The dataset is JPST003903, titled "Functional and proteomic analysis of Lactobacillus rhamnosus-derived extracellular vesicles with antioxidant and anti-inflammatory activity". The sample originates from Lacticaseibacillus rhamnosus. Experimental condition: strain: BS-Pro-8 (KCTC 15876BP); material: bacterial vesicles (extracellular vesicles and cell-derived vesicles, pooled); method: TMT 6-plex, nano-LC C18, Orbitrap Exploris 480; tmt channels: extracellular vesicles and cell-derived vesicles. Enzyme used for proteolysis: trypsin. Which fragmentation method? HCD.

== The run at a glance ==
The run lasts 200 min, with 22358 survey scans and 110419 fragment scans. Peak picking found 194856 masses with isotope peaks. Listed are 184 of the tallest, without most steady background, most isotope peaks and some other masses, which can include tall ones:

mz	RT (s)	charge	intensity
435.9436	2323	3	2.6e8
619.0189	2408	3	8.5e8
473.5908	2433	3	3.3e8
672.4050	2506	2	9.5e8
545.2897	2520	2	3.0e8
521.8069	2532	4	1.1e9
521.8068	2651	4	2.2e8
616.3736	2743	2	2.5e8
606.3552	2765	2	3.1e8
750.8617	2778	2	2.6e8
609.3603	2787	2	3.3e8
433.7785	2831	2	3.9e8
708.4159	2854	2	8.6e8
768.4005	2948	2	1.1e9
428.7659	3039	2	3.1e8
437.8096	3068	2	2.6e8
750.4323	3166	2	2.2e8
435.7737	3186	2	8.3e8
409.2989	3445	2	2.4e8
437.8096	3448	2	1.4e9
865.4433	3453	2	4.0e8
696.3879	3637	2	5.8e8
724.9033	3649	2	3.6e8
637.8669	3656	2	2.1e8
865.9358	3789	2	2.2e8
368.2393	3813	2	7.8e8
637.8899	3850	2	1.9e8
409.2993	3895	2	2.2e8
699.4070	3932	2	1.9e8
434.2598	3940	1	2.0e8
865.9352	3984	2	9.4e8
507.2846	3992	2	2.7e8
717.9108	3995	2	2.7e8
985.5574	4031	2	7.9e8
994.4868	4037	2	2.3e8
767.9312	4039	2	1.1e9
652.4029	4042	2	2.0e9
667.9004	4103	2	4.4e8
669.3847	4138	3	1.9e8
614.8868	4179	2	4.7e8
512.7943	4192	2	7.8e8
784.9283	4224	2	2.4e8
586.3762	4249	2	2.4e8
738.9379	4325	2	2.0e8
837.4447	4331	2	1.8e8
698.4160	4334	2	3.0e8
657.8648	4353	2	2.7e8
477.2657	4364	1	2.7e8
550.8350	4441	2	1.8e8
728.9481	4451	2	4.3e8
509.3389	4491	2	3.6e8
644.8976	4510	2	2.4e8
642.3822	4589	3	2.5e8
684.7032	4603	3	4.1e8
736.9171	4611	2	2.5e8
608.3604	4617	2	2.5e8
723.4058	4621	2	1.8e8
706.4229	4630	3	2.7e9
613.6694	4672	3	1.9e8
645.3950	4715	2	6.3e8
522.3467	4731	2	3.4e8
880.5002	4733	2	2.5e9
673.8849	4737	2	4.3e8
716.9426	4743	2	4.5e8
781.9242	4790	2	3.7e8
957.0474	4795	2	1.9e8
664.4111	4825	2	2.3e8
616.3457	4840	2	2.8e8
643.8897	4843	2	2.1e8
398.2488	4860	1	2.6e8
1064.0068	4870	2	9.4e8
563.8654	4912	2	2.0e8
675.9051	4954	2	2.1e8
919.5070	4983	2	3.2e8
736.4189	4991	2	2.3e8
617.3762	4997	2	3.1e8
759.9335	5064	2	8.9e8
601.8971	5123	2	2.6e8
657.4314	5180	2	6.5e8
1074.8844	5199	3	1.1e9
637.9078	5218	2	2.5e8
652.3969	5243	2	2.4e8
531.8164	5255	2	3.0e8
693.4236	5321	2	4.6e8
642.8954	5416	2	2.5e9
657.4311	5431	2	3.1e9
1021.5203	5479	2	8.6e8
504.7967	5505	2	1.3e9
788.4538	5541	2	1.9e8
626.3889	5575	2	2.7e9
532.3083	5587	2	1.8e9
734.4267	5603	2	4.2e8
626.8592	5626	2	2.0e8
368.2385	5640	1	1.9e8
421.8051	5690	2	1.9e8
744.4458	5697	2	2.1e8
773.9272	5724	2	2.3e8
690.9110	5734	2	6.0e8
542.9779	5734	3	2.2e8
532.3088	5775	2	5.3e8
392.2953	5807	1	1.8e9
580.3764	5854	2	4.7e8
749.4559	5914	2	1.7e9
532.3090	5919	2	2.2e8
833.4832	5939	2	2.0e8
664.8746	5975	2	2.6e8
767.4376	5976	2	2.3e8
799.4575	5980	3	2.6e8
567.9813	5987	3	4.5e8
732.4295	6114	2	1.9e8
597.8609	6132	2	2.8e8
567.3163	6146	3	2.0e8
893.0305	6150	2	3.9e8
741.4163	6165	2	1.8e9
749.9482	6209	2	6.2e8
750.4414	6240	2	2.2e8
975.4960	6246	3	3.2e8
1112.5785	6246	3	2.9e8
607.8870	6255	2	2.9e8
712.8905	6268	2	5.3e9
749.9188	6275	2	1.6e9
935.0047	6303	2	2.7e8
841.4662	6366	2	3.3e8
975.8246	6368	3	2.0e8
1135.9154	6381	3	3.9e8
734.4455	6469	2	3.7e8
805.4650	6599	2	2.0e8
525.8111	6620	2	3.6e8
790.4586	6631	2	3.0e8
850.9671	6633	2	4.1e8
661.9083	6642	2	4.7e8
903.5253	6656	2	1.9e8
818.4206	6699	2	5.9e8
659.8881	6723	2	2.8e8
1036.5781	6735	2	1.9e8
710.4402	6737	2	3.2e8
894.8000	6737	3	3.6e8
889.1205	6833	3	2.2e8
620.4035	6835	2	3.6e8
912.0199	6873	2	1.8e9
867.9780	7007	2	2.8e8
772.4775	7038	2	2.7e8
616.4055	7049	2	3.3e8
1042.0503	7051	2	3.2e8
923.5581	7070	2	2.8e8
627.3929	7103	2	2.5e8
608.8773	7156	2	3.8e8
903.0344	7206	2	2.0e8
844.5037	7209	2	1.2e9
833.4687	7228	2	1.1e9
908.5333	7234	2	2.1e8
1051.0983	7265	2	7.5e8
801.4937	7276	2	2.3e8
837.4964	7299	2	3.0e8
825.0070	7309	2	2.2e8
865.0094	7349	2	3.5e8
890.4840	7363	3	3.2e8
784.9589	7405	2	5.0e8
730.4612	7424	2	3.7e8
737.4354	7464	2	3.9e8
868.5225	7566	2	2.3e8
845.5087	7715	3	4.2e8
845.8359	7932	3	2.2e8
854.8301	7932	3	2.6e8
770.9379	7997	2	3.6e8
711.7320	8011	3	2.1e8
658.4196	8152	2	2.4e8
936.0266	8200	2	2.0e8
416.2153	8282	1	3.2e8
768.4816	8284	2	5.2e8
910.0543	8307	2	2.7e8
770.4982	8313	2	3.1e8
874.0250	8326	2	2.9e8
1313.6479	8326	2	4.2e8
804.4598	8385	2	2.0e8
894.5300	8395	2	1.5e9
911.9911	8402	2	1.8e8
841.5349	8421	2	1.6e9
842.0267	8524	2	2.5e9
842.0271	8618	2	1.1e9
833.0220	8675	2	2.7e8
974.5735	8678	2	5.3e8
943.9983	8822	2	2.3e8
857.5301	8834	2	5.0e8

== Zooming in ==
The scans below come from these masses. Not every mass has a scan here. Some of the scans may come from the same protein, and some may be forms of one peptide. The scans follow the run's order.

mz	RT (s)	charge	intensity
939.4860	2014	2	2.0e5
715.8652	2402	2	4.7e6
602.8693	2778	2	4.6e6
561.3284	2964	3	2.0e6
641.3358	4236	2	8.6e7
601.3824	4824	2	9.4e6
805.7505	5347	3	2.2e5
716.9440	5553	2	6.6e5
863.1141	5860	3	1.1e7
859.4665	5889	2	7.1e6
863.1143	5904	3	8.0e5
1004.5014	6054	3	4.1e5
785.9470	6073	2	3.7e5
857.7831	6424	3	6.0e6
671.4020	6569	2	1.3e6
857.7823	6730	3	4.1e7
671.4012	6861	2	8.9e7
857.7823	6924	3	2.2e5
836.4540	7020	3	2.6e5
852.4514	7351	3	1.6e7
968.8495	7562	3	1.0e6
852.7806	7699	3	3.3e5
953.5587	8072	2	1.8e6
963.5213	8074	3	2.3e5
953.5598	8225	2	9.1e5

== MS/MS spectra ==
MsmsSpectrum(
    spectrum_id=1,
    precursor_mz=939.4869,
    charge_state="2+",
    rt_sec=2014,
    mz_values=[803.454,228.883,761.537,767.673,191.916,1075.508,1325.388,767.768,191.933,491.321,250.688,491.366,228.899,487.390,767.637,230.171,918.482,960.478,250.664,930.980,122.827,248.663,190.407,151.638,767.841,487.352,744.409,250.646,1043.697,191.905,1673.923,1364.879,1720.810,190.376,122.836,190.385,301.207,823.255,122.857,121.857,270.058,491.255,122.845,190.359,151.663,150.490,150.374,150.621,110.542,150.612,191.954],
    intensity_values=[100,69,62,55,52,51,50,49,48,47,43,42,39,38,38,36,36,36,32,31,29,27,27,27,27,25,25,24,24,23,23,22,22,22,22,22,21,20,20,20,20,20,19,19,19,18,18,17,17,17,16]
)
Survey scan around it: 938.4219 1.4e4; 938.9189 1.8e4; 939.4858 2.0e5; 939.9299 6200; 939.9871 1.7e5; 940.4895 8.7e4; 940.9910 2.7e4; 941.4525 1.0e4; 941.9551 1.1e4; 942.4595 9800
Plausible peptides: {"(tmt)-AEAATATDN(deam)GQGQGK(tmt)": 0.35}
Protein: WxL domain-containing protein (CYJ91_11725, A0AAP8IZQ6), if the peptide is right
Annotated peaks: 230.17 = intact tag | 301.21 = b1 | 744.41 = b6 | 803.45 = y6 | 918.48 = y7 | 930.98 = p-NH3 2+ | 960.48 = b8 | 1075.51 = b9

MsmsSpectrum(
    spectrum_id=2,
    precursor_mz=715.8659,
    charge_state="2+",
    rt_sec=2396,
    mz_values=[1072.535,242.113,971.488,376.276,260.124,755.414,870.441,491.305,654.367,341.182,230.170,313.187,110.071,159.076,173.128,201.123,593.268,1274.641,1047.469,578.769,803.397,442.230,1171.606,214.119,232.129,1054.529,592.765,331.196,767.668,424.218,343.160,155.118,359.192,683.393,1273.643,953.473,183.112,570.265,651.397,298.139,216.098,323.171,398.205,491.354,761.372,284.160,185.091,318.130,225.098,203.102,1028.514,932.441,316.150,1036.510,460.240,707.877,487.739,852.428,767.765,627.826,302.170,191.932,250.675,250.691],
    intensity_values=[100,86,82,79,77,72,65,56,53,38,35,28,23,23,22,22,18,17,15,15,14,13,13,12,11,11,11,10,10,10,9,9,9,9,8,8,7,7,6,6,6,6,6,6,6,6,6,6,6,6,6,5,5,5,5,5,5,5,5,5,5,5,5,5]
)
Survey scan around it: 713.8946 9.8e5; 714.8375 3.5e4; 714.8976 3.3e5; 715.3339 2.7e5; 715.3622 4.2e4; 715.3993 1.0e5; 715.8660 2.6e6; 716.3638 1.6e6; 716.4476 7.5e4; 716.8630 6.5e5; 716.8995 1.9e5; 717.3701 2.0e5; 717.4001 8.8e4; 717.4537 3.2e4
Plausible peptides: {"TGTVTTDTYDK(tmt)": 0.99}
Protein: FAD-dependent oxidoreductase (CYJ91_11155, A0A249DBG0)
Annotated peaks: 159.08 = b2 | 173.13 = int TV-CO | 183.11 = int TV-H2O | 185.09 = int TT-H2O | 201.12 = int TV | 203.10 = int TT | 230.17 = intact tag | 232.13 = a3 | 242.11 = b3-H2O | 260.12 = b3 | 284.16 = int TVT-H2O | 302.17 = int TVT | 318.13 = int TTD | 331.20 = a4 | 341.18 = b4-H2O | 359.19 = b4 | 376.28 = y1 | 442.23 = b5-H2O | 460.24 = b5 | 491.31 = y2 | 627.83 = y9-H2O 2+ | 654.37 = y3 | 755.41 = y4 | 852.43 = y5-H2O | 870.44 = y5 | 953.47 = y6-H2O | 971.49 = y6 | 1054.53 = y7-H2O | 1072.54 = y7 | 1171.61 = y8

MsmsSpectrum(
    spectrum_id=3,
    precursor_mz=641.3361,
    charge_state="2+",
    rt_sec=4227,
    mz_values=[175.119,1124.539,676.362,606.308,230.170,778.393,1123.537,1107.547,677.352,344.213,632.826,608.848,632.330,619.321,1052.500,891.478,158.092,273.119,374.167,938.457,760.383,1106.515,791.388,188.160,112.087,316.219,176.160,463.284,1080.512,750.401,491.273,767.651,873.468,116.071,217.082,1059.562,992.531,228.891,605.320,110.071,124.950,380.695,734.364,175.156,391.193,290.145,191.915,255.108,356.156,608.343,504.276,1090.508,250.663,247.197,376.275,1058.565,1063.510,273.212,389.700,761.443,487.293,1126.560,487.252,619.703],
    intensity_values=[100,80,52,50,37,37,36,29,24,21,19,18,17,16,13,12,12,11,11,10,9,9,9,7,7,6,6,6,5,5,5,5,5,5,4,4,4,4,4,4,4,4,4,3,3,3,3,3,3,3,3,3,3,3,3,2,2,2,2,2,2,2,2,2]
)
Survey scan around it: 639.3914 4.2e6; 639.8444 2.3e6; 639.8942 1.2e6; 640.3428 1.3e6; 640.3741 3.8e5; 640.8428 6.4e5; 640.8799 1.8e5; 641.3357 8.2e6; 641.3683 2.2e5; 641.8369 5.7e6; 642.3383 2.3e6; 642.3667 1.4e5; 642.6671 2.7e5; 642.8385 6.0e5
Plausible peptides: {"(tmt)-NFDATITDR": 0.99}
Protein: FAD-dependent oxidoreductase (CYJ91_11155, A0A249DBG0)
Annotated peaks: 112.09 = imm(R-NH3) | 158.09 = y1-NH3 | 175.12 = y1 | 217.08 = int TD | 230.17 = intact tag | 273.12 = y2-NH3 | 290.15 = y2 | 316.22 = a1 | 344.21 = b1 | 374.17 = y3-NH3 | 391.19 = y3 | 463.28 = a2 | 487.25 = y4-NH3 | 504.28 = y4 | 605.32 = y5 | 606.31 = b3 | 632.33 = p-H2O 2+ | 632.83 = p-NH3 2+ | 676.36 = y6 | 677.35 = b4 | 750.40 = a5 | 760.38 = b5-H2O | 778.39 = b5 | 791.39 = y7 | 873.47 = b6-H2O | 891.48 = b6 | 938.46 = y8 | 992.53 = b7 | 1107.55 = b8

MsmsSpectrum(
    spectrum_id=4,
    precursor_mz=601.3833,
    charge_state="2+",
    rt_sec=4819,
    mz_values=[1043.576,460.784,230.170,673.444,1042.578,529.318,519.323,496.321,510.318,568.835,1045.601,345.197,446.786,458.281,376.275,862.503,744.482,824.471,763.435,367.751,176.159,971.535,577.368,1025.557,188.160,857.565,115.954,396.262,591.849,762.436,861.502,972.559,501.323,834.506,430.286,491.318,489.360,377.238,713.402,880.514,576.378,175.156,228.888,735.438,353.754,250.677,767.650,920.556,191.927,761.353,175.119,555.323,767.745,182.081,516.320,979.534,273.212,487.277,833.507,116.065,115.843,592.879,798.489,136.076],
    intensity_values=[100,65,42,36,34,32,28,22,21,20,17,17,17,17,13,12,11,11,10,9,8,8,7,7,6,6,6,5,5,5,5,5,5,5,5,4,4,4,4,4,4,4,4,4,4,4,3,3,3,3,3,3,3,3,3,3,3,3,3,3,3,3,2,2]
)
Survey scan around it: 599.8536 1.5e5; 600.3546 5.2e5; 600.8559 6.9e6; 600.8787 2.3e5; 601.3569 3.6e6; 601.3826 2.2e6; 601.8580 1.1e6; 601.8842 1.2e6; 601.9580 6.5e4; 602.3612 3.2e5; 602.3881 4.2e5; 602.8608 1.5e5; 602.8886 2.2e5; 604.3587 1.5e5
Plausible peptides: {"(tmt)-DLAPSIK(tmt)": 0.95}
Protein: FAD-dependent oxidoreductase (CYJ91_11155, A0A249DBG0)
Annotated peaks: 230.17 = intact tag | 345.20 = b1 | 376.28 = y1 | 430.29 = a2 | 458.28 = b2 | 489.36 = y2 | 501.32 = a3 | 529.32 = b3 | 673.44 = y4 | 713.40 = b5 | 744.48 = y5 | 857.57 = y6

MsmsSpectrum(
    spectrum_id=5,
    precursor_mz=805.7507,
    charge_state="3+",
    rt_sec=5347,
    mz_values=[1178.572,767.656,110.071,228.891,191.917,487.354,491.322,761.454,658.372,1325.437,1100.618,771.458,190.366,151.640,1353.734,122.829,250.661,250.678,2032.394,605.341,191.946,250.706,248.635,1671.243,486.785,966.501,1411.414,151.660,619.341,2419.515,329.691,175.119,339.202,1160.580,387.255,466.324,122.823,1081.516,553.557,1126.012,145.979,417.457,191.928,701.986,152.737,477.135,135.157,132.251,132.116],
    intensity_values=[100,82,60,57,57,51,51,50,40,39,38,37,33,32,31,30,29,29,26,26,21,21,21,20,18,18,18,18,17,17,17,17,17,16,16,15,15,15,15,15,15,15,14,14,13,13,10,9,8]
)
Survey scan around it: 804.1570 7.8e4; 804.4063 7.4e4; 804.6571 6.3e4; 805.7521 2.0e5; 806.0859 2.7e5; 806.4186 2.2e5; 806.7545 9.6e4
Plausible peptides: {"(tmt)-ATQQILTDHPDAEVTVYER": 0.90}
Protein: FAD-dependent oxidoreductase (CYJ91_11155, A0A249DBG0)
Annotated peaks: 110.07 = imm(H) | 175.12 = y1 | 619.34 = b9 2+ | 658.37 = b4 | 771.46 = b5 | 1081.52 = y9 | 1100.62 = b8 | 1178.57 = y10

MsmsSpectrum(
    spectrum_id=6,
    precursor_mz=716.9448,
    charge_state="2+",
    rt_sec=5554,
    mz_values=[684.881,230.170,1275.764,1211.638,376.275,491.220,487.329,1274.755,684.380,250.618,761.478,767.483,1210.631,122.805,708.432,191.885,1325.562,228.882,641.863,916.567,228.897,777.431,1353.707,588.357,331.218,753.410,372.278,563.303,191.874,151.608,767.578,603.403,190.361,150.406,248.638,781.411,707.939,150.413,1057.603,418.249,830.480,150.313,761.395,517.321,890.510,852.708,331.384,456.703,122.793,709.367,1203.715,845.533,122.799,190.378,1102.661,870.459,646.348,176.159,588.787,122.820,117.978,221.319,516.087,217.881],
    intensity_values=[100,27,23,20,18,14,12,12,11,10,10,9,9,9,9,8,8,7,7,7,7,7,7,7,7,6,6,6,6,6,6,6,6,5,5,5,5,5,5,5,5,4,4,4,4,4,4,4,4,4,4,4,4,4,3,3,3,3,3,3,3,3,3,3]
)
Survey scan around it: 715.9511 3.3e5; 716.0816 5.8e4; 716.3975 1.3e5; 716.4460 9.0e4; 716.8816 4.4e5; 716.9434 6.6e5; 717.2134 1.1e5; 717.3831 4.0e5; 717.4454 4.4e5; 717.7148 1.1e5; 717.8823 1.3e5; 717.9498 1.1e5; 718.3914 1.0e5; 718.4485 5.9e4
Plausible peptides: {"(tmt)-TSVAEINLK(tmt)": 0.99}
Protein: WxL domain-containing protein (CYJ91_11725, A0AAP8IZQ6)
Annotated peaks: 230.17 = intact tag | 331.22 = b1 | 376.28 = y1 | 418.25 = b2 | 517.32 = b3 | 588.36 = b4 | 603.40 = y3 | 707.94 = p-H2O 2+ | 708.43 = p-NH3 2+ | 830.48 = b6 | 845.53 = y5 | 916.57 = y6 | 1057.60 = b8 | 1102.66 = y8

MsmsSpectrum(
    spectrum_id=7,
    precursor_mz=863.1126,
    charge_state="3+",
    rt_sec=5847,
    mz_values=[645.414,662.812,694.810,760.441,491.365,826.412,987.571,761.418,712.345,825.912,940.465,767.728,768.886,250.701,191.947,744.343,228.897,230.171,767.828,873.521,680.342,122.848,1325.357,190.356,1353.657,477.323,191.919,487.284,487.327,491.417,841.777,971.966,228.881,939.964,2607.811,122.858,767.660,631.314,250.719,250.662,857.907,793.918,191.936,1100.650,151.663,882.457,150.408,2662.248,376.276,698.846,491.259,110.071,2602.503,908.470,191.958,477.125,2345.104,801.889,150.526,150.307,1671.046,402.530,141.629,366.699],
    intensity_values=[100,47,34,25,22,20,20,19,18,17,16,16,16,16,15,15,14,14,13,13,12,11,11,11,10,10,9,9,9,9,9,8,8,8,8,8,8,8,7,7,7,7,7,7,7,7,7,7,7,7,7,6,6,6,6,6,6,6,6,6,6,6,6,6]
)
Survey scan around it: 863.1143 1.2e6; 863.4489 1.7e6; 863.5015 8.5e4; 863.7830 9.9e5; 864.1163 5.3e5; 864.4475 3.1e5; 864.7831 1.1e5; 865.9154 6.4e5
Plausible peptides: {"(tmt)-LGANM(ox)QM(ox)EHDVLNIDPATK(tmt)": 0.90}
Protein: FAD-dependent oxidoreductase (CYJ91_11155, A0A249DBG0)
Annotated peaks: 110.07 = imm(H) | 230.17 = intact tag | 376.28 = y1 | 477.32 = y2 | 645.41 = y4 | 694.81 = b10 2+ | 744.34 = b11 2+ | 760.44 = y5 | 841.78 = p-CH4SO 3+ | 857.91 = b13 2+ | 873.52 = y6 | 971.97 = b15 2+ | 987.57 = y7 | 1100.65 = y8

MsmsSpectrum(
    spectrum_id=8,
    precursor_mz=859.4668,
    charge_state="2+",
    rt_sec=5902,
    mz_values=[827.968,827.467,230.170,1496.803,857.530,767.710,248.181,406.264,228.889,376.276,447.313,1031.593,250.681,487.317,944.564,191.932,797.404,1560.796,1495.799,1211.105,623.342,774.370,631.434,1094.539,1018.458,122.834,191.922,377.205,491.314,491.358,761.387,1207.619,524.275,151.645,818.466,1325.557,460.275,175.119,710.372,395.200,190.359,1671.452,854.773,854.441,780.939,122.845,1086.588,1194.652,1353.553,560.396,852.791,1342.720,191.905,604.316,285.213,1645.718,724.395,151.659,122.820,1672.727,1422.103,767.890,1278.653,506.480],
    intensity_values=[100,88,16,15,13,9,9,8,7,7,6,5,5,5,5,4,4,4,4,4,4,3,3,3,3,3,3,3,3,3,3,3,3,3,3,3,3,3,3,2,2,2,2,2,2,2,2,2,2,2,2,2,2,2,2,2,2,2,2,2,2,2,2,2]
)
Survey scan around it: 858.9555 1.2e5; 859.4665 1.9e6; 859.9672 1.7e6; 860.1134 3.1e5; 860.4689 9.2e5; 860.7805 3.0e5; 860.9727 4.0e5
Plausible peptides: {"(tmt)-M(ox)FYSSPEALAK(tmt)": 0.90}
Protein: FAD-dependent oxidoreductase (CYJ91_11155, A0A249DBG0)
Annotated peaks: 230.17 = intact tag | 376.28 = y1 | 377.21 = b1 | 447.31 = y2 | 460.28 = b2-CH4SO | 524.28 = b2 | 560.40 = y3 | 623.34 = b3-CH4SO | 631.43 = y4 | 710.37 = b4-CH4SO | 774.37 = b4 | 797.40 = b5-CH4SO | 827.47 = p-CH4SO 2+ | 827.97 = p-CH4SO 2+ isotope | 857.53 = y6 | 944.56 = y7 | 1031.59 = y8 | 1094.54 = b8-CH4SO | 1194.65 = y9 | 1207.62 = b9-CH4SO | 1278.65 = b10-CH4SO

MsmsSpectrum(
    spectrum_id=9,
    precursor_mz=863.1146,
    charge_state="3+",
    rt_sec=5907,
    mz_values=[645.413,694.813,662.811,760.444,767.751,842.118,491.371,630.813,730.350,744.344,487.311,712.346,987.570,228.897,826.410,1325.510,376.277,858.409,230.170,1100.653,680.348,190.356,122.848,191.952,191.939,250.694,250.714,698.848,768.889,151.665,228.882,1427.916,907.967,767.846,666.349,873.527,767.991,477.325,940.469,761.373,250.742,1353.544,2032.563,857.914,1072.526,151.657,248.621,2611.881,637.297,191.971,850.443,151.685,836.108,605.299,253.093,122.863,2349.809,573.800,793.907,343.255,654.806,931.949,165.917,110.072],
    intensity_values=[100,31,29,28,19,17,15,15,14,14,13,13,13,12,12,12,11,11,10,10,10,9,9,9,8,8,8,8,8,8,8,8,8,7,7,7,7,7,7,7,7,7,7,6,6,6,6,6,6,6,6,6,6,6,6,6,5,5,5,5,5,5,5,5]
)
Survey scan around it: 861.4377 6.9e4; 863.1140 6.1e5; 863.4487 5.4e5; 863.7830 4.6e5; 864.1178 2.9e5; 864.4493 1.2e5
Same precursor as scan 7. The peaks in common include that scan's b13 2+, y1, y2, y4, y5, y6, y7 and y8.
Plausible peptides: {"(tmt)-LGANM(ox)QM(ox)EHDVLNIDPATK(tmt)": 0.99}
Protein: FAD-dependent oxidoreductase (CYJ91_11155, A0A249DBG0)
Annotated peaks: 110.07 = imm(H) | 230.17 = intact tag | 343.26 = b1 | 376.28 = y1 | 477.33 = y2 | 637.30 = b9 2+ | 645.41 = y4 | 694.81 = b10 2+ | 744.34 = b11 2+ | 760.44 = y5 | 857.91 = b13 2+ | 858.41 = b13 2+ isotope | 873.53 = y6 | 987.57 = y7 | 1072.53 = b8-CH4SO | 1100.65 = y8

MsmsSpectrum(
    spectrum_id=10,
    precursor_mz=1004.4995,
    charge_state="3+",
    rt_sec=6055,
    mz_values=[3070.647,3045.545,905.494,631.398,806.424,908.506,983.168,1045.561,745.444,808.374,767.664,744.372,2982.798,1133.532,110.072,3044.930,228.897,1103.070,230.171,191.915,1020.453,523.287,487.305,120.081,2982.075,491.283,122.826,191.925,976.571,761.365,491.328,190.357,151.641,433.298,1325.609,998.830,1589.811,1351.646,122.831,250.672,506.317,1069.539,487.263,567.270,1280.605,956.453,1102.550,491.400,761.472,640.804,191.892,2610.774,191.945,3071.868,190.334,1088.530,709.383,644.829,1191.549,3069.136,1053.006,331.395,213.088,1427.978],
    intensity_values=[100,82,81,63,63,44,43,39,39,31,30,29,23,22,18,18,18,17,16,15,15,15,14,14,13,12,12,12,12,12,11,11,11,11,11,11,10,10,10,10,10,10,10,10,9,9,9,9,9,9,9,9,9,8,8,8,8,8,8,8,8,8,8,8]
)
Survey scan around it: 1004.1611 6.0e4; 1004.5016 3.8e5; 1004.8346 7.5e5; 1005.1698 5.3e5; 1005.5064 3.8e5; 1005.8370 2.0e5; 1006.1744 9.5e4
Plausible peptides: {"(tmt)-M(ox)QTSDPDIFAAGDTATVHYNPTGK(tmt)": 0.99}
Protein: FAD-dependent oxidoreductase (CYJ91_11155, A0A249DBG0)
Annotated peaks: 110.07 = imm(H) | 120.08 = imm(F) | 230.17 = intact tag | 433.30 = y2 | 523.29 = y7 2+ | 631.40 = y4 | 709.38 = y11 2+ | 744.37 = b5-CH4SO | 745.44 = y5 | 808.37 = b5 | 908.51 = y6 | 956.45 = b7-CH4SO | 983.17 = p-CH4SO 3+ | 998.83 = p-NH3 3+ | 1020.45 = b7 | 1045.56 = y7 | 1069.54 = b8-CH4SO | 1133.53 = b8 | 1280.61 = b9 | 1351.65 = b10 | 1589.81 = y13

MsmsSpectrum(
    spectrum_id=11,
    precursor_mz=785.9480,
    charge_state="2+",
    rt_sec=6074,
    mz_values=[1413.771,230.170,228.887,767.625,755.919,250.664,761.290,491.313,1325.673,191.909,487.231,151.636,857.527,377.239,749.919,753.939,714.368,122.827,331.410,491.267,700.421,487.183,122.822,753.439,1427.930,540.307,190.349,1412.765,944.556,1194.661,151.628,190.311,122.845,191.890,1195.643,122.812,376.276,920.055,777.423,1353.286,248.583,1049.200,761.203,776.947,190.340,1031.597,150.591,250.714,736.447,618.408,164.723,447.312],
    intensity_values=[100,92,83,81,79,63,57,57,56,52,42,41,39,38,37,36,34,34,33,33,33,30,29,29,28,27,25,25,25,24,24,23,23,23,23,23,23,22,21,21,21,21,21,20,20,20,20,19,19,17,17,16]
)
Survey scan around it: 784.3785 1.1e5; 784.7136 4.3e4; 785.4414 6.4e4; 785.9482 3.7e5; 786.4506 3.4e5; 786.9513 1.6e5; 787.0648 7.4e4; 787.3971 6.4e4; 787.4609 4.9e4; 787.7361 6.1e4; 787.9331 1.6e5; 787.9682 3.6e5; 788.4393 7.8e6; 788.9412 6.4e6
Relative to scan 8, this peptide measures about 147.04 Da lighter. Recurring here: scan 8's y1, y2, y6, y7, y8 and y9. Shifted by that mass: scan 8's b2 to 377.24 (b1 here).
Plausible peptides: {"(tmt)-FYSSPEALAK(tmt)": 0.99}
Protein: FAD-dependent oxidoreductase (CYJ91_11155, A0A249DBG0)
Annotated peaks: 230.17 = intact tag | 376.28 = y1 | 377.24 = b1 | 447.31 = y2 | 540.31 = b2 | 714.37 = b4 | 776.95 = p-H2O 2+ | 777.42 = p-NH3 2+ | 857.53 = y6 | 944.56 = y7 | 1031.60 = y8 | 1194.66 = y9

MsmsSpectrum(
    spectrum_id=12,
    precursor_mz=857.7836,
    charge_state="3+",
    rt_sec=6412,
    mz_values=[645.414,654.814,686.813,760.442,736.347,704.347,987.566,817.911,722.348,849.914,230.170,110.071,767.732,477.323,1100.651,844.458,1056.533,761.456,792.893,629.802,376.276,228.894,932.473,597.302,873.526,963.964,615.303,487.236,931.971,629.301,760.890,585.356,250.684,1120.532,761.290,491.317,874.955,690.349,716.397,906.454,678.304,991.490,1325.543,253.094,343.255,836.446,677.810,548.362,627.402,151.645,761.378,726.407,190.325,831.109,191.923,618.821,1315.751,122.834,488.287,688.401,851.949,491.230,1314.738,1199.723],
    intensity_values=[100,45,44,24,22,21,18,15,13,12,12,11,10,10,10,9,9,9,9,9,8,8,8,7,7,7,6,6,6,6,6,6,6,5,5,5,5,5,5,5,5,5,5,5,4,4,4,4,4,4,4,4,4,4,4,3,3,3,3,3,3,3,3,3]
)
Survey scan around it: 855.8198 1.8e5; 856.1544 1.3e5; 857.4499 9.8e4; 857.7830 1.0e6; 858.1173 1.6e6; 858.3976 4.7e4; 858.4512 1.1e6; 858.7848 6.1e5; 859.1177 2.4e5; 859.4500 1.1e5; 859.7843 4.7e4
Relative to scan 7, the neutral mass is about 15.99 Da lighter. The peaks in common include that scan's y1, y2, y4, y5, y6, y7 and y8. Shifted by that mass, divided by the ion's charge: scan 7's b10 2+ to 686.81, b11 2+ to 736.35, b13 2+ to 849.91, b15 2+ to 963.96.
Plausible peptides: {"(tmt)-LGANMQM(ox)EHDVLNIDPATK(tmt)": 0.99}
Protein: FAD-dependent oxidoreductase (CYJ91_11155, A0A249DBG0)
Annotated peaks: 110.07 = imm(H) | 230.17 = intact tag | 253.09 = int HD | 343.26 = b1 | 376.28 = y1 | 477.32 = y2 | 548.36 = y3 | 585.36 = b4 | 627.40 = y4-H2O | 629.30 = b9 2+ | 629.80 = b9 2+ isotope | 645.41 = y4 | 677.81 = b10-H2O 2+ | 678.30 = b10-NH3 2+ | 686.81 = b10 2+ | 688.40 = a5 | 716.40 = b5 | 726.41 = y11 2+ | 736.35 = b11 2+ | 760.44 = y5 | 792.89 = b12 2+ | 836.45 = p-CH4SO 3+ | 844.46 = b6 | 849.91 = b13 2+ | 873.53 = y6 | 906.45 = b14 2+ | 963.96 = b15 2+ | 987.57 = y7 | 991.49 = b7 | 1056.53 = b8-CH4SO | 1100.65 = y8 | 1120.53 = b8 | 1199.72 = y9 | 1314.74 = y10 | 1315.75 = y10 isotope

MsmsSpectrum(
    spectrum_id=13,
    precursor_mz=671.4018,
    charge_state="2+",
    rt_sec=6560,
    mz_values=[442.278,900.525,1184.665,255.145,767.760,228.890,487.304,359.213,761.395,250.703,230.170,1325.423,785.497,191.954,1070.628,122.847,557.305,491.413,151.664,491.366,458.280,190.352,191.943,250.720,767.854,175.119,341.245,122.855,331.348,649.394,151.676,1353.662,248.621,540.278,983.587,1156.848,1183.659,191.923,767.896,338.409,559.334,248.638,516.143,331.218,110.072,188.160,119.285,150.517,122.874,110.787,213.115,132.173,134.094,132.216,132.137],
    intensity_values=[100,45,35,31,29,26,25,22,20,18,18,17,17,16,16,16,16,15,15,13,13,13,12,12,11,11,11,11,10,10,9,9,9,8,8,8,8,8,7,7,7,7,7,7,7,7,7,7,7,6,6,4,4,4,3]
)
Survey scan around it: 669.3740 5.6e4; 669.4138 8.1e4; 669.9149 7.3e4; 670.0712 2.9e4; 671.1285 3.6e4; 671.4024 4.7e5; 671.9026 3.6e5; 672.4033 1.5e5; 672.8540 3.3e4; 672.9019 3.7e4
Plausible peptides: {"(tmt)-EVTLIDGLPR": 0.99}
Protein: FAD-dependent oxidoreductase (CYJ91_11155, A0A249DBG0)
Annotated peaks: 175.12 = y1 | 230.17 = intact tag | 255.15 = y2-NH3 | 331.22 = a1 | 359.21 = b1 | 442.28 = y4 | 458.28 = b2 | 540.28 = y5-NH3 | 557.31 = y5 | 559.33 = b3 | 785.50 = b5 | 900.53 = b6 | 983.59 = y9 | 1070.63 = b8

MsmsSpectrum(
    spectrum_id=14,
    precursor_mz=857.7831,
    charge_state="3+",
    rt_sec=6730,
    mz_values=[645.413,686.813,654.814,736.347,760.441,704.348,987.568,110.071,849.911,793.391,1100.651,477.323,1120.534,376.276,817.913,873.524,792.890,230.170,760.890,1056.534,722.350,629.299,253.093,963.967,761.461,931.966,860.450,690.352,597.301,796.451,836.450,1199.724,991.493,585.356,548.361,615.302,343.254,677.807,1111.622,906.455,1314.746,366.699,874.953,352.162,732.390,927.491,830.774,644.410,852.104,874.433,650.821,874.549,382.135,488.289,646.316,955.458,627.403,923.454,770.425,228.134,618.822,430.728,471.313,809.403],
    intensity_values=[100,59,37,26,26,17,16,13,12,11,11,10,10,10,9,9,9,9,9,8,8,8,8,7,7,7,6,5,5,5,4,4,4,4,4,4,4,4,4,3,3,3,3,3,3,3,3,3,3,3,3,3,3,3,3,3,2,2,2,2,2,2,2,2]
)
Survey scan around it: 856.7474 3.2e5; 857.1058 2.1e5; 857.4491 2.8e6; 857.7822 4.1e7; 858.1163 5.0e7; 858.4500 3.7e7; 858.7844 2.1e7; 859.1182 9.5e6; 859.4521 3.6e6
The same precursor as scan 12, but 5 min later. A modification may sit on another residue here, which would move the fragments between the two sites. The peaks in common include that scan's y3, y4, y5, y6, y7, y8, y9 and y10.
Plausible peptides: {"(tmt)-LGANM(ox)QMEHDVLNIDPATK(tmt)": 0.99}
Protein: FAD-dependent oxidoreductase (CYJ91_11155, A0A249DBG0)
Annotated peaks: 110.07 = imm(H) | 228.13 = int LN | 230.17 = intact tag | 253.09 = int HD | 343.25 = b1 | 352.16 = int HDV | 376.28 = y1 | 382.14 = int EHD | 471.31 = b3 | 477.32 = y2 | 548.36 = y3 | 585.36 = b4 | 627.40 = y4-H2O | 629.30 = b9 2+ | 645.41 = y4 | 677.81 = b10-H2O 2+ | 686.81 = b10 2+ | 732.39 = b5 | 736.35 = b11 2+ | 760.44 = y5 | 792.89 = b12 2+ | 793.39 = b12 2+ isotope | 796.45 = b6-CH4SO | 836.45 = p-CH4SO 3+ | 849.91 = b13 2+ | 852.10 = p-NH3 3+ | 860.45 = b6 | 873.52 = y6 | 906.46 = b14 2+ | 927.49 = b7-CH4SO | 955.46 = b15-NH3 2+ | 963.97 = b15 2+ | 987.57 = y7 | 991.49 = b7 | 1056.53 = b8-CH4SO | 1100.65 = y8 | 1120.53 = b8 | 1199.72 = y9 | 1314.75 = y10

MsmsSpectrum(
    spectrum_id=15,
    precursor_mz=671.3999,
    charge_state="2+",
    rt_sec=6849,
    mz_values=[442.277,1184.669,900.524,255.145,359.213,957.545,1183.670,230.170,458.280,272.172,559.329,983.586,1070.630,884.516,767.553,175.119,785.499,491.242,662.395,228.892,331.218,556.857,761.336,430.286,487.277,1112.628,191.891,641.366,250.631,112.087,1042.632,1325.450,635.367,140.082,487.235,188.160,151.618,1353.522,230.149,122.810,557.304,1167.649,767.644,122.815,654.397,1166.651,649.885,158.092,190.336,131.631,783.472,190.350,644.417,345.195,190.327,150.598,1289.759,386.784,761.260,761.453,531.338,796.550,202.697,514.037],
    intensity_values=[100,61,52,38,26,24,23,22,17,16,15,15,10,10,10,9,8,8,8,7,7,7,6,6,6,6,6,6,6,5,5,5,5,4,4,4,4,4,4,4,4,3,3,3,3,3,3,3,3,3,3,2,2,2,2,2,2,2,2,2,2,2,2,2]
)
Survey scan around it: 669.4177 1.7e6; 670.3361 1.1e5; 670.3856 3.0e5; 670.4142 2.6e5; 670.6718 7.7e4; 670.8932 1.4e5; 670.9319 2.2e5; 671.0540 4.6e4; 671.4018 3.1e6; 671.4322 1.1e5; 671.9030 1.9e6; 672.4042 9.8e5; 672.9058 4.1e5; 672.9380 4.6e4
The same precursor as scan 13, but 5 min later. Shared peaks include that scan's b3, b5, b6, b8, y1, y4, y5 and y9.
Plausible peptides: {"(tmt)-EVTLIDGLPR": 0.99}
Protein: FAD-dependent oxidoreductase (CYJ91_11155, A0A249DBG0)
Annotated peaks: 112.09 = imm(R-NH3) | 158.09 = y1-NH3 | 175.12 = y1 | 230.17 = intact tag | 255.15 = y2-NH3 | 272.17 = y2 | 331.22 = a1 | 359.21 = b1 | 430.29 = a2 | 442.28 = y4 | 458.28 = b2 | 531.34 = a3 | 557.30 = y5 | 559.33 = b3 | 654.40 = b4-H2O | 662.40 = p-H2O 2+ | 783.47 = y7 | 785.50 = b5 | 884.52 = y8 | 900.52 = b6 | 957.55 = b7 | 983.59 = y9 | 1042.63 = a8 | 1070.63 = b8

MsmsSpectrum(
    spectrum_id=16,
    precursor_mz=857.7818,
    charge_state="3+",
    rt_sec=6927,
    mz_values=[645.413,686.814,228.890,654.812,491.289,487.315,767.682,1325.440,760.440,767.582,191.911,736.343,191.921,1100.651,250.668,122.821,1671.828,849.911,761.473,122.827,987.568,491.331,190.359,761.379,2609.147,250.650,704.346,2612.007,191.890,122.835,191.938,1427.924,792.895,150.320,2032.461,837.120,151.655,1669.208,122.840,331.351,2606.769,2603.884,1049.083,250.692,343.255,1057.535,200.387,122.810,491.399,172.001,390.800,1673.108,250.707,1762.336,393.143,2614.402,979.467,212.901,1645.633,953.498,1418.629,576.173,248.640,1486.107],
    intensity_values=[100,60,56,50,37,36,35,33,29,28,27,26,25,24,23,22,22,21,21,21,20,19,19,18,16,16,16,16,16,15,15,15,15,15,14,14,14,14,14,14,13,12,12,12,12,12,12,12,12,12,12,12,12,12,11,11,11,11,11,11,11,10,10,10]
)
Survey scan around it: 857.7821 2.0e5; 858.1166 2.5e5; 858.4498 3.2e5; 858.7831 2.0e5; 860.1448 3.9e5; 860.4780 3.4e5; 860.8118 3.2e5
Same precursor as scan 14, but 3 min later. Shared peaks include scan 14's b10 2+, b11 2+, b12 2+, b13 2+, y4, y5, y7 and y8.
Plausible peptides: {"(tmt)-LGANM(ox)QMEHDVLNIDPATK(tmt)": 0.60, "(tmt)-LGANMQM(ox)EHDVLNIDPATK(tmt)": 0.30}
Localization is not certain.
Protein: FAD-dependent oxidoreductase (CYJ91_11155, A0A249DBG0)
Annotated peaks, taking the likeliest candidate: 343.26 = b1 | 645.41 = y4 | 686.81 = b10 2+ | 736.34 = b11 2+ | 760.44 = y5 | 792.90 = b12 2+ | 849.91 = b13 2+ | 987.57 = y7 | 1100.65 = y8

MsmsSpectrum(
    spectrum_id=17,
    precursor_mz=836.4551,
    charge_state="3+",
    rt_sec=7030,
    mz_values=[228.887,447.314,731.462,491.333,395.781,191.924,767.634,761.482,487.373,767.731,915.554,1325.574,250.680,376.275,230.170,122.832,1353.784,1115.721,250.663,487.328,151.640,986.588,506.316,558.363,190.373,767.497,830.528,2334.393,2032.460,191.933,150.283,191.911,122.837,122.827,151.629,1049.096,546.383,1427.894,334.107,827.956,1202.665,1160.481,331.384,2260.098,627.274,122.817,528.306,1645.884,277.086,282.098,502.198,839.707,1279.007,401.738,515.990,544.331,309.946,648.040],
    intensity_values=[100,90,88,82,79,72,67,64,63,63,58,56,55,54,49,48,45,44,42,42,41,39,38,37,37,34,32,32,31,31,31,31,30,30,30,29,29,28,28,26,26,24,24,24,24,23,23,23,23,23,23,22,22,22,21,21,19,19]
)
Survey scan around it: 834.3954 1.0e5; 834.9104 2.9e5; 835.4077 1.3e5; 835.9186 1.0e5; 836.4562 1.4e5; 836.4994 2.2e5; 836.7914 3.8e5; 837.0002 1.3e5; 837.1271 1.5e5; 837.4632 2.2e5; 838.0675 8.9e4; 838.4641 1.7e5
Plausible peptides: {"(tmt)-IYPQALASEM(ox)EGAAVGQVAK(tmt)": 0.90}
Protein: adenosylhomocysteine nucleosidase (CYJ91_02790, A0AAP8LWW8)
Annotated peaks: 230.17 = intact tag | 376.28 = y1 | 447.31 = y2 | 506.32 = b2 | 546.38 = y3 | 731.46 = y5 | 830.53 = y6 | 915.55 = b6 | 986.59 = b7 | 1202.67 = b9

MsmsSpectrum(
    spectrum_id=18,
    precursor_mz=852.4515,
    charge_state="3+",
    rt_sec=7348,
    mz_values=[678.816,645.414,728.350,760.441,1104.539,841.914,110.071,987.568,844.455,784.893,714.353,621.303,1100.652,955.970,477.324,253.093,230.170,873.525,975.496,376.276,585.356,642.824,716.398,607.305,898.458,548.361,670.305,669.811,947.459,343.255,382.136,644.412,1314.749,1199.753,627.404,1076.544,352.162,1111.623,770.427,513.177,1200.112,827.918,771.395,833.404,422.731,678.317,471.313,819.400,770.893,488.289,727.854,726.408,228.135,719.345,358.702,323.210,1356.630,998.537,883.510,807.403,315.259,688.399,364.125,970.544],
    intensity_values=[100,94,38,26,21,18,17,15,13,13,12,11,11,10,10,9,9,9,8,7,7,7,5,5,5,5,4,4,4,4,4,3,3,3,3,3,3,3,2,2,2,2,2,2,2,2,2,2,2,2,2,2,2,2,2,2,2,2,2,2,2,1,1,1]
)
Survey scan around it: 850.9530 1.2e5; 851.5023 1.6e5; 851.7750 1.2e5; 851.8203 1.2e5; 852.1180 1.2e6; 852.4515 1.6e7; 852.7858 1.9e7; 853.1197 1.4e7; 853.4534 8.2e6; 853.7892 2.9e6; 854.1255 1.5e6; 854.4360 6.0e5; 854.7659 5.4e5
Relative to scan 14, this peptide measures about 15.99 Da lighter. Recurring here: that scan's y2, y3, y4, y5, y6, y7, y8 and y10. Moved by the same mass, divided by the ion's charge: scan 14's b5 to 716.40, b6 to 844.46, b7 to 975.50, b8 to 1104.54, b9 2+ to 621.30.
Plausible peptides: {"(tmt)-LGANMQMEHDVLNIDPATK(tmt)": 0.99}
Protein: FAD-dependent oxidoreductase (CYJ91_11155, A0A249DBG0)
Annotated peaks: 110.07 = imm(H) | 228.14 = int LN | 230.17 = intact tag | 253.09 = int HD | 315.26 = a1 | 323.21 = y4 2+ | 343.26 = b1 | 352.16 = int HDV | 364.13 = int EHD-H2O | 376.28 = y1 | 382.14 = int EHD | 471.31 = b3 | 477.32 = y2 | 513.18 = int MEHD | 548.36 = y3 | 585.36 = b4 | 621.30 = b9 2+ | 627.40 = y4-H2O | 645.41 = y4 | 669.81 = b10-H2O 2+ | 670.31 = b10-NH3 2+ | 678.82 = b10 2+ | 688.40 = a5 | 716.40 = b5 | 719.35 = b11-H2O 2+ | 726.41 = y11 2+ | 728.35 = b11 2+ | 760.44 = y5 | 784.89 = b12 2+ | 833.40 = b13-NH3 2+ | 841.91 = b13 2+ | 844.46 = b6 | 873.53 = y6 | 898.46 = b14 2+ | 947.46 = b15-NH3 2+ | 955.97 = b15 2+ | 970.54 = y7-NH3 | 975.50 = b7 | 987.57 = y7 | 1076.54 = a8 | 1100.65 = y8 | 1104.54 = b8 | 1314.75 = y10 | 1356.63 = b10

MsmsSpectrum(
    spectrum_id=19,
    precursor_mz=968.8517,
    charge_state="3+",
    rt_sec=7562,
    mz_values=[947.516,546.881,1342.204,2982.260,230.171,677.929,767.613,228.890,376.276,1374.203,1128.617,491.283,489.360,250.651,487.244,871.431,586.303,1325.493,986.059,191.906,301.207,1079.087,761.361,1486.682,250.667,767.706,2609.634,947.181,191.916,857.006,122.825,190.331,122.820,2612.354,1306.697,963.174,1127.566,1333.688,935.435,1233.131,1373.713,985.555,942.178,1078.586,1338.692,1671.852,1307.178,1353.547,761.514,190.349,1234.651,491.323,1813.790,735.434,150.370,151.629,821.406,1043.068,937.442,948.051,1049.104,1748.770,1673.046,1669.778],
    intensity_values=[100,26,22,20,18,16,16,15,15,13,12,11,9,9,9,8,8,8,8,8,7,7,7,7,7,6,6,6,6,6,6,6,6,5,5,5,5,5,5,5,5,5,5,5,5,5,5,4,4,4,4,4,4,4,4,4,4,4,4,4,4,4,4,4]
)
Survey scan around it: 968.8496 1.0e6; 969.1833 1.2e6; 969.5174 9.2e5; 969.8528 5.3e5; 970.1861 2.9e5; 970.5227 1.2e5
Plausible peptides: {"(tmt)-AM(ox)SDVADEQSGVDFDK(tmt)FVIK(tmt)": 0.99}
Protein: adenosylhomocysteine nucleosidase (CYJ91_02790, A0AAP8LWW8)
Annotated peaks: 230.17 = intact tag | 301.21 = b1 | 376.28 = y1 | 489.36 = y2 | 546.88 = y5 2+ | 586.30 = b4-CH4SO | 677.93 = y7 2+ | 857.01 = y11 2+ | 871.43 = b7-CH4SO | 935.44 = b7 | 947.52 = p-CH4SO 3+ | 963.17 = p-NH3 3+ | 985.56 = y13 2+ | 986.06 = y13 2+ isotope | 1043.07 = y14 2+ | 1078.59 = y15 2+ | 1079.09 = y15 2+ isotope | 1486.68 = b13-CH4SO

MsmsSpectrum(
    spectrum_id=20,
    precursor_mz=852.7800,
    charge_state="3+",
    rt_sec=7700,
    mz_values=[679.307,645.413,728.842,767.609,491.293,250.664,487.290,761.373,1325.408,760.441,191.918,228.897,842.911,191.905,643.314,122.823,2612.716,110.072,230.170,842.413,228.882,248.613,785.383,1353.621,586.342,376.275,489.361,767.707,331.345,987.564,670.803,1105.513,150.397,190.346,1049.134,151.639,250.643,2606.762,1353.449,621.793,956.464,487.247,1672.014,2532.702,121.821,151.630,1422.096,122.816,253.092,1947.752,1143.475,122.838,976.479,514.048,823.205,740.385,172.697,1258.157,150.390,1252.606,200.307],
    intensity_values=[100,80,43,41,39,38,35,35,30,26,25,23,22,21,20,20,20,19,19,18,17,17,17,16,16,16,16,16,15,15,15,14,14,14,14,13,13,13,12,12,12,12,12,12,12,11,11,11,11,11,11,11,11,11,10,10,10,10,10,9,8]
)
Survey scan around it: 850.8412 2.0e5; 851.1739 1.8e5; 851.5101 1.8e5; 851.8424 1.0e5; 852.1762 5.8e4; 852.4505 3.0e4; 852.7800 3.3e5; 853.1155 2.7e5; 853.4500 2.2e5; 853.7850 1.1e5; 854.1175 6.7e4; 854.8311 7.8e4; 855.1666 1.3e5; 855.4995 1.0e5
Against scan 18, the neutral mass is about 0.99 Da heavier. Shared peaks include that scan's y1, y4, y5 and y7. Moved by the same mass, divided by the ion's charge: that scan's b4 to 586.34, b7 to 976.48, b8 to 1105.51, b9 2+ to 621.79, b10 2+ to 679.31.
Plausible peptides: {"(tmt)-LGAN(deam)MQMEHDVLNIDPATK(tmt)": 0.95}
Protein: FAD-dependent oxidoreductase (CYJ91_11155, A0A249DBG0)
Annotated peaks: 110.07 = imm(H) | 230.17 = intact tag | 376.28 = y1 | 586.34 = b4 | 621.79 = b9 2+ | 645.41 = y4 | 679.31 = b10 2+ | 728.84 = b11 2+ | 760.44 = y5 | 785.38 = b12 2+ | 842.41 = b13 2+ | 842.91 = b13 2+ isotope | 956.46 = b15 2+ | 976.48 = b7 | 987.56 = y7 | 1105.51 = b8

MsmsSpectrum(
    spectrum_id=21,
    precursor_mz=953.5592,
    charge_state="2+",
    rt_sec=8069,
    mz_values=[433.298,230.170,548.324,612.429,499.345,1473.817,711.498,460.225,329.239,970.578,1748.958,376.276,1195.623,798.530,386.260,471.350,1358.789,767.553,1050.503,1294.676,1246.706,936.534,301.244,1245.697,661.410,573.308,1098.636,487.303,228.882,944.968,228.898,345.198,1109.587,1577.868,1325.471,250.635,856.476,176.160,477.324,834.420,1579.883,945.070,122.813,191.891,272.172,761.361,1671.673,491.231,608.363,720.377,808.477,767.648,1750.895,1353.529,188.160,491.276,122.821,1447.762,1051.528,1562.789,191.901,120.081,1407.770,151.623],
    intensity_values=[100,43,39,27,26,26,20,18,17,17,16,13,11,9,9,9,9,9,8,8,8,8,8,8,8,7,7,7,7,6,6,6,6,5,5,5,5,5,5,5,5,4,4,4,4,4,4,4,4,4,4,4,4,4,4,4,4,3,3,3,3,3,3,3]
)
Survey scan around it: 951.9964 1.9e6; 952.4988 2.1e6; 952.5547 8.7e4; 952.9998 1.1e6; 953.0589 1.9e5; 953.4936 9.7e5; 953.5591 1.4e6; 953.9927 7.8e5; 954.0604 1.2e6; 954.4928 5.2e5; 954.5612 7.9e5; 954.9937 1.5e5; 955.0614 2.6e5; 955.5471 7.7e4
Plausible peptides: {"(tmt)-VGLIVSGDQFIN(deam)GK(tmt)": 0.99}
Protein: adenosylhomocysteine nucleosidase (CYJ91_02790, A0AAP8LWW8)
Annotated peaks: 120.08 = imm(F) | 230.17 = intact tag | 301.24 = a1 | 329.24 = b1 | 376.28 = y1 | 386.26 = b2 | 433.30 = y2 | 471.35 = a3 | 499.35 = b3 | 548.32 = y3 | 612.43 = b4 | 661.41 = y4 | 711.50 = b5 | 798.53 = b6 | 808.48 = y5 | 936.53 = y6 | 970.58 = b8 | 1098.64 = b9 | 1195.62 = y9 | 1245.70 = b10 | 1246.71 = b10 isotope | 1294.68 = y10 | 1358.79 = b11 | 1407.77 = y11 | 1473.82 = b12 | 1577.87 = y13

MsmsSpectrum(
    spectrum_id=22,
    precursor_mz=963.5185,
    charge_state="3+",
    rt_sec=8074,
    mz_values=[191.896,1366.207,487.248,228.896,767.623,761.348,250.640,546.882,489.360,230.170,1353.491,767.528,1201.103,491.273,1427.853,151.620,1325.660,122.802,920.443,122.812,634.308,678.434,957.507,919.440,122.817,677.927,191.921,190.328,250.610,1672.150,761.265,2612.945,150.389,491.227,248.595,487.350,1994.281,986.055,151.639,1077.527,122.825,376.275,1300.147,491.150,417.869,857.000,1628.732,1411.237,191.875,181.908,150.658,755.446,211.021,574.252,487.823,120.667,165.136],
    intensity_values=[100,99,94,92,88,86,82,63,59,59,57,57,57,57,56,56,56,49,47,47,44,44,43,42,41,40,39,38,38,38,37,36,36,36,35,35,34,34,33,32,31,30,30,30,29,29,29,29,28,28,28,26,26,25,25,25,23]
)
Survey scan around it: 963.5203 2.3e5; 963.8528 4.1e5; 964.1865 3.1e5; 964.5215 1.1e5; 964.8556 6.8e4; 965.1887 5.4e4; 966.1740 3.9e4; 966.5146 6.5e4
Compared with scan 19, this peptide measures about 16.00 Da lighter. Shared peaks include that scan's y1, y2, y5 2+, y7 2+ and y11 2+. Shifted by that mass: scan 19's b7 to 919.44.
Plausible peptides: {"(tmt)-AMSDVADEQSGVDFDK(tmt)FVIK(tmt)": 0.90}
Protein: adenosylhomocysteine nucleosidase (CYJ91_02790, A0AAP8LWW8)
Annotated peaks: 230.17 = intact tag | 376.28 = y1 | 489.36 = y2 | 546.88 = y5 2+ | 634.31 = b4 | 677.93 = y7 2+ | 678.43 = y7 2+ isotope | 857.00 = y11 2+ | 919.44 = b7 | 920.44 = b7 isotope | 957.51 = p-H2O 3+ | 1077.53 = b16 2+

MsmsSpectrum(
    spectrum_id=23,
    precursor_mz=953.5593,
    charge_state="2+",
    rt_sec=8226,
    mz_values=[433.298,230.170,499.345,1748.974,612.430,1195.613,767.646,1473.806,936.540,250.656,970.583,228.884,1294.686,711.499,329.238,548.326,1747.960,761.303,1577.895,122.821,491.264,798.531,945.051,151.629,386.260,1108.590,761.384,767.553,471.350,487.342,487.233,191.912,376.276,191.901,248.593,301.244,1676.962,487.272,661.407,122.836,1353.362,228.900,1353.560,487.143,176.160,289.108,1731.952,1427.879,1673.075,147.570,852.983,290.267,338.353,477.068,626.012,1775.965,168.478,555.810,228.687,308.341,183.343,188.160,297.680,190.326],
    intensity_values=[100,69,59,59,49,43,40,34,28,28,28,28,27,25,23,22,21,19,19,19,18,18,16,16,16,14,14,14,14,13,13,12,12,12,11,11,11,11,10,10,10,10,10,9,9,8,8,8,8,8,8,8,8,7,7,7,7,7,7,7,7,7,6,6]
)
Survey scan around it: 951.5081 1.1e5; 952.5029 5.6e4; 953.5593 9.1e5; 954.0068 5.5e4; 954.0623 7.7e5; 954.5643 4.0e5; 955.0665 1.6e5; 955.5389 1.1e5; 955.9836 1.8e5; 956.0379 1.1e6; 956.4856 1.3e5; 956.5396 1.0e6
The same precursor as scan 21, but 3 min later. Recurring here: scan 21's y1, y2, y3, y4, y6, y9, y10 and y13.
Plausible peptides: {"(tmt)-VGLIVSGDQFIN(deam)GK(tmt)": 0.99}
Protein: adenosylhomocysteine nucleosidase (CYJ91_02790, A0AAP8LWW8)
Annotated peaks: 230.17 = intact tag | 301.24 = a1 | 329.24 = b1 | 376.28 = y1 | 386.26 = b2 | 433.30 = y2 | 471.35 = a3 | 499.35 = b3 | 548.33 = y3 | 612.43 = b4 | 661.41 = y4 | 711.50 = b5 | 798.53 = b6 | 936.54 = y6 | 945.05 = p-NH3 2+ | 970.58 = b8 | 1108.59 = y8 | 1195.61 = y9 | 1294.69 = y10 | 1473.81 = b12 | 1577.90 = y13

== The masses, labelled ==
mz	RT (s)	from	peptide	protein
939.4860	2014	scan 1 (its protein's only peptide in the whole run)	(tmt)-AEAATATDN(deam)GQGQGK(tmt) (only a guess)	WxL domain-containing protein (A0AAP8IZQ6), if the peptide is right (rests on one peptide)
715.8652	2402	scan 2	TGTVTTDTYDK(tmt)	FAD-dependent oxidoreductase (A0A249DBG0)
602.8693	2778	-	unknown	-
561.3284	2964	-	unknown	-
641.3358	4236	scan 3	(tmt)-NFDATITDR	FAD-dependent oxidoreductase (A0A249DBG0)
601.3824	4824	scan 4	(tmt)-DLAPSIK(tmt)	FAD-dependent oxidoreductase (A0A249DBG0)
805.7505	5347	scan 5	(tmt)-ATQQILTDHPDAEVTVYER	FAD-dependent oxidoreductase (A0A249DBG0)
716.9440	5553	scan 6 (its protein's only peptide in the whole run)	(tmt)-TSVAEINLK(tmt)	WxL domain-containing protein (A0AAP8IZQ6) (rests on one peptide)
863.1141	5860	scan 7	(tmt)-LGANM(ox)QM(ox)EHDVLNIDPATK(tmt)	FAD-dependent oxidoreductase (A0A249DBG0)
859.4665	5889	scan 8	(tmt)-M(ox)FYSSPEALAK(tmt)	FAD-dependent oxidoreductase (A0A249DBG0)
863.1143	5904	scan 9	(tmt)-LGANM(ox)QM(ox)EHDVLNIDPATK(tmt)	FAD-dependent oxidoreductase (A0A249DBG0)
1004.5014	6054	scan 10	(tmt)-M(ox)QTSDPDIFAAGDTATVHYNPTGK(tmt)	FAD-dependent oxidoreductase (A0A249DBG0)
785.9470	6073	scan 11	(tmt)-FYSSPEALAK(tmt)	FAD-dependent oxidoreductase (A0A249DBG0)
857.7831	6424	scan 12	(tmt)-LGANMQM(ox)EHDVLNIDPATK(tmt)	FAD-dependent oxidoreductase (A0A249DBG0)
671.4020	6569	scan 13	(tmt)-EVTLIDGLPR	FAD-dependent oxidoreductase (A0A249DBG0)
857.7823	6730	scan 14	(tmt)-LGANM(ox)QMEHDVLNIDPATK(tmt)	FAD-dependent oxidoreductase (A0A249DBG0)
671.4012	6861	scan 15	(tmt)-EVTLIDGLPR	FAD-dependent oxidoreductase (A0A249DBG0)
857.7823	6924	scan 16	(tmt)-LGANM(ox)QMEHDVLNIDPATK(tmt) (site uncertain)	FAD-dependent oxidoreductase (A0A249DBG0)
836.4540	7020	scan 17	(tmt)-IYPQALASEM(ox)EGAAVGQVAK(tmt)	adenosylhomocysteine nucleosidase (A0AAP8LWW8)
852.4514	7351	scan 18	(tmt)-LGANMQMEHDVLNIDPATK(tmt)	FAD-dependent oxidoreductase (A0A249DBG0)
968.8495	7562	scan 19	(tmt)-AM(ox)SDVADEQSGVDFDK(tmt)FVIK(tmt)	adenosylhomocysteine nucleosidase (A0AAP8LWW8)
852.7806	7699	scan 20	(tmt)-LGAN(deam)MQMEHDVLNIDPATK(tmt)	FAD-dependent oxidoreductase (A0A249DBG0)
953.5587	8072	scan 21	(tmt)-VGLIVSGDQFIN(deam)GK(tmt)	adenosylhomocysteine nucleosidase (A0AAP8LWW8)
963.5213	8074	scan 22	(tmt)-AMSDVADEQSGVDFDK(tmt)FVIK(tmt)	adenosylhomocysteine nucleosidase (A0AAP8LWW8)
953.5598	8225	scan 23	(tmt)-VGLIVSGDQFIN(deam)GK(tmt)	adenosylhomocysteine nucleosidase (A0AAP8LWW8)

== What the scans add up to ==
- Scans 2, 3, 4, 5, 7, 8, 9, 10, 11, 12, 13, 14, 15, 16, 18 and 20: 9 peptides of FAD-dependent oxidoreductase (CYJ91_11155, A0A249DBG0). These scans cover residues 15-33, 58-87, 96-106, 142-148, 172-181, 186-194 and 267-290 of its 453 residues.
- Scans 17, 19, 21, 22 and 23: 3 peptides of adenosylhomocysteine nucleosidase (CYJ91_02790, A0AAP8LWW8). These scans cover residues 143-156, 165-184 and 195-214 of its 236 residues.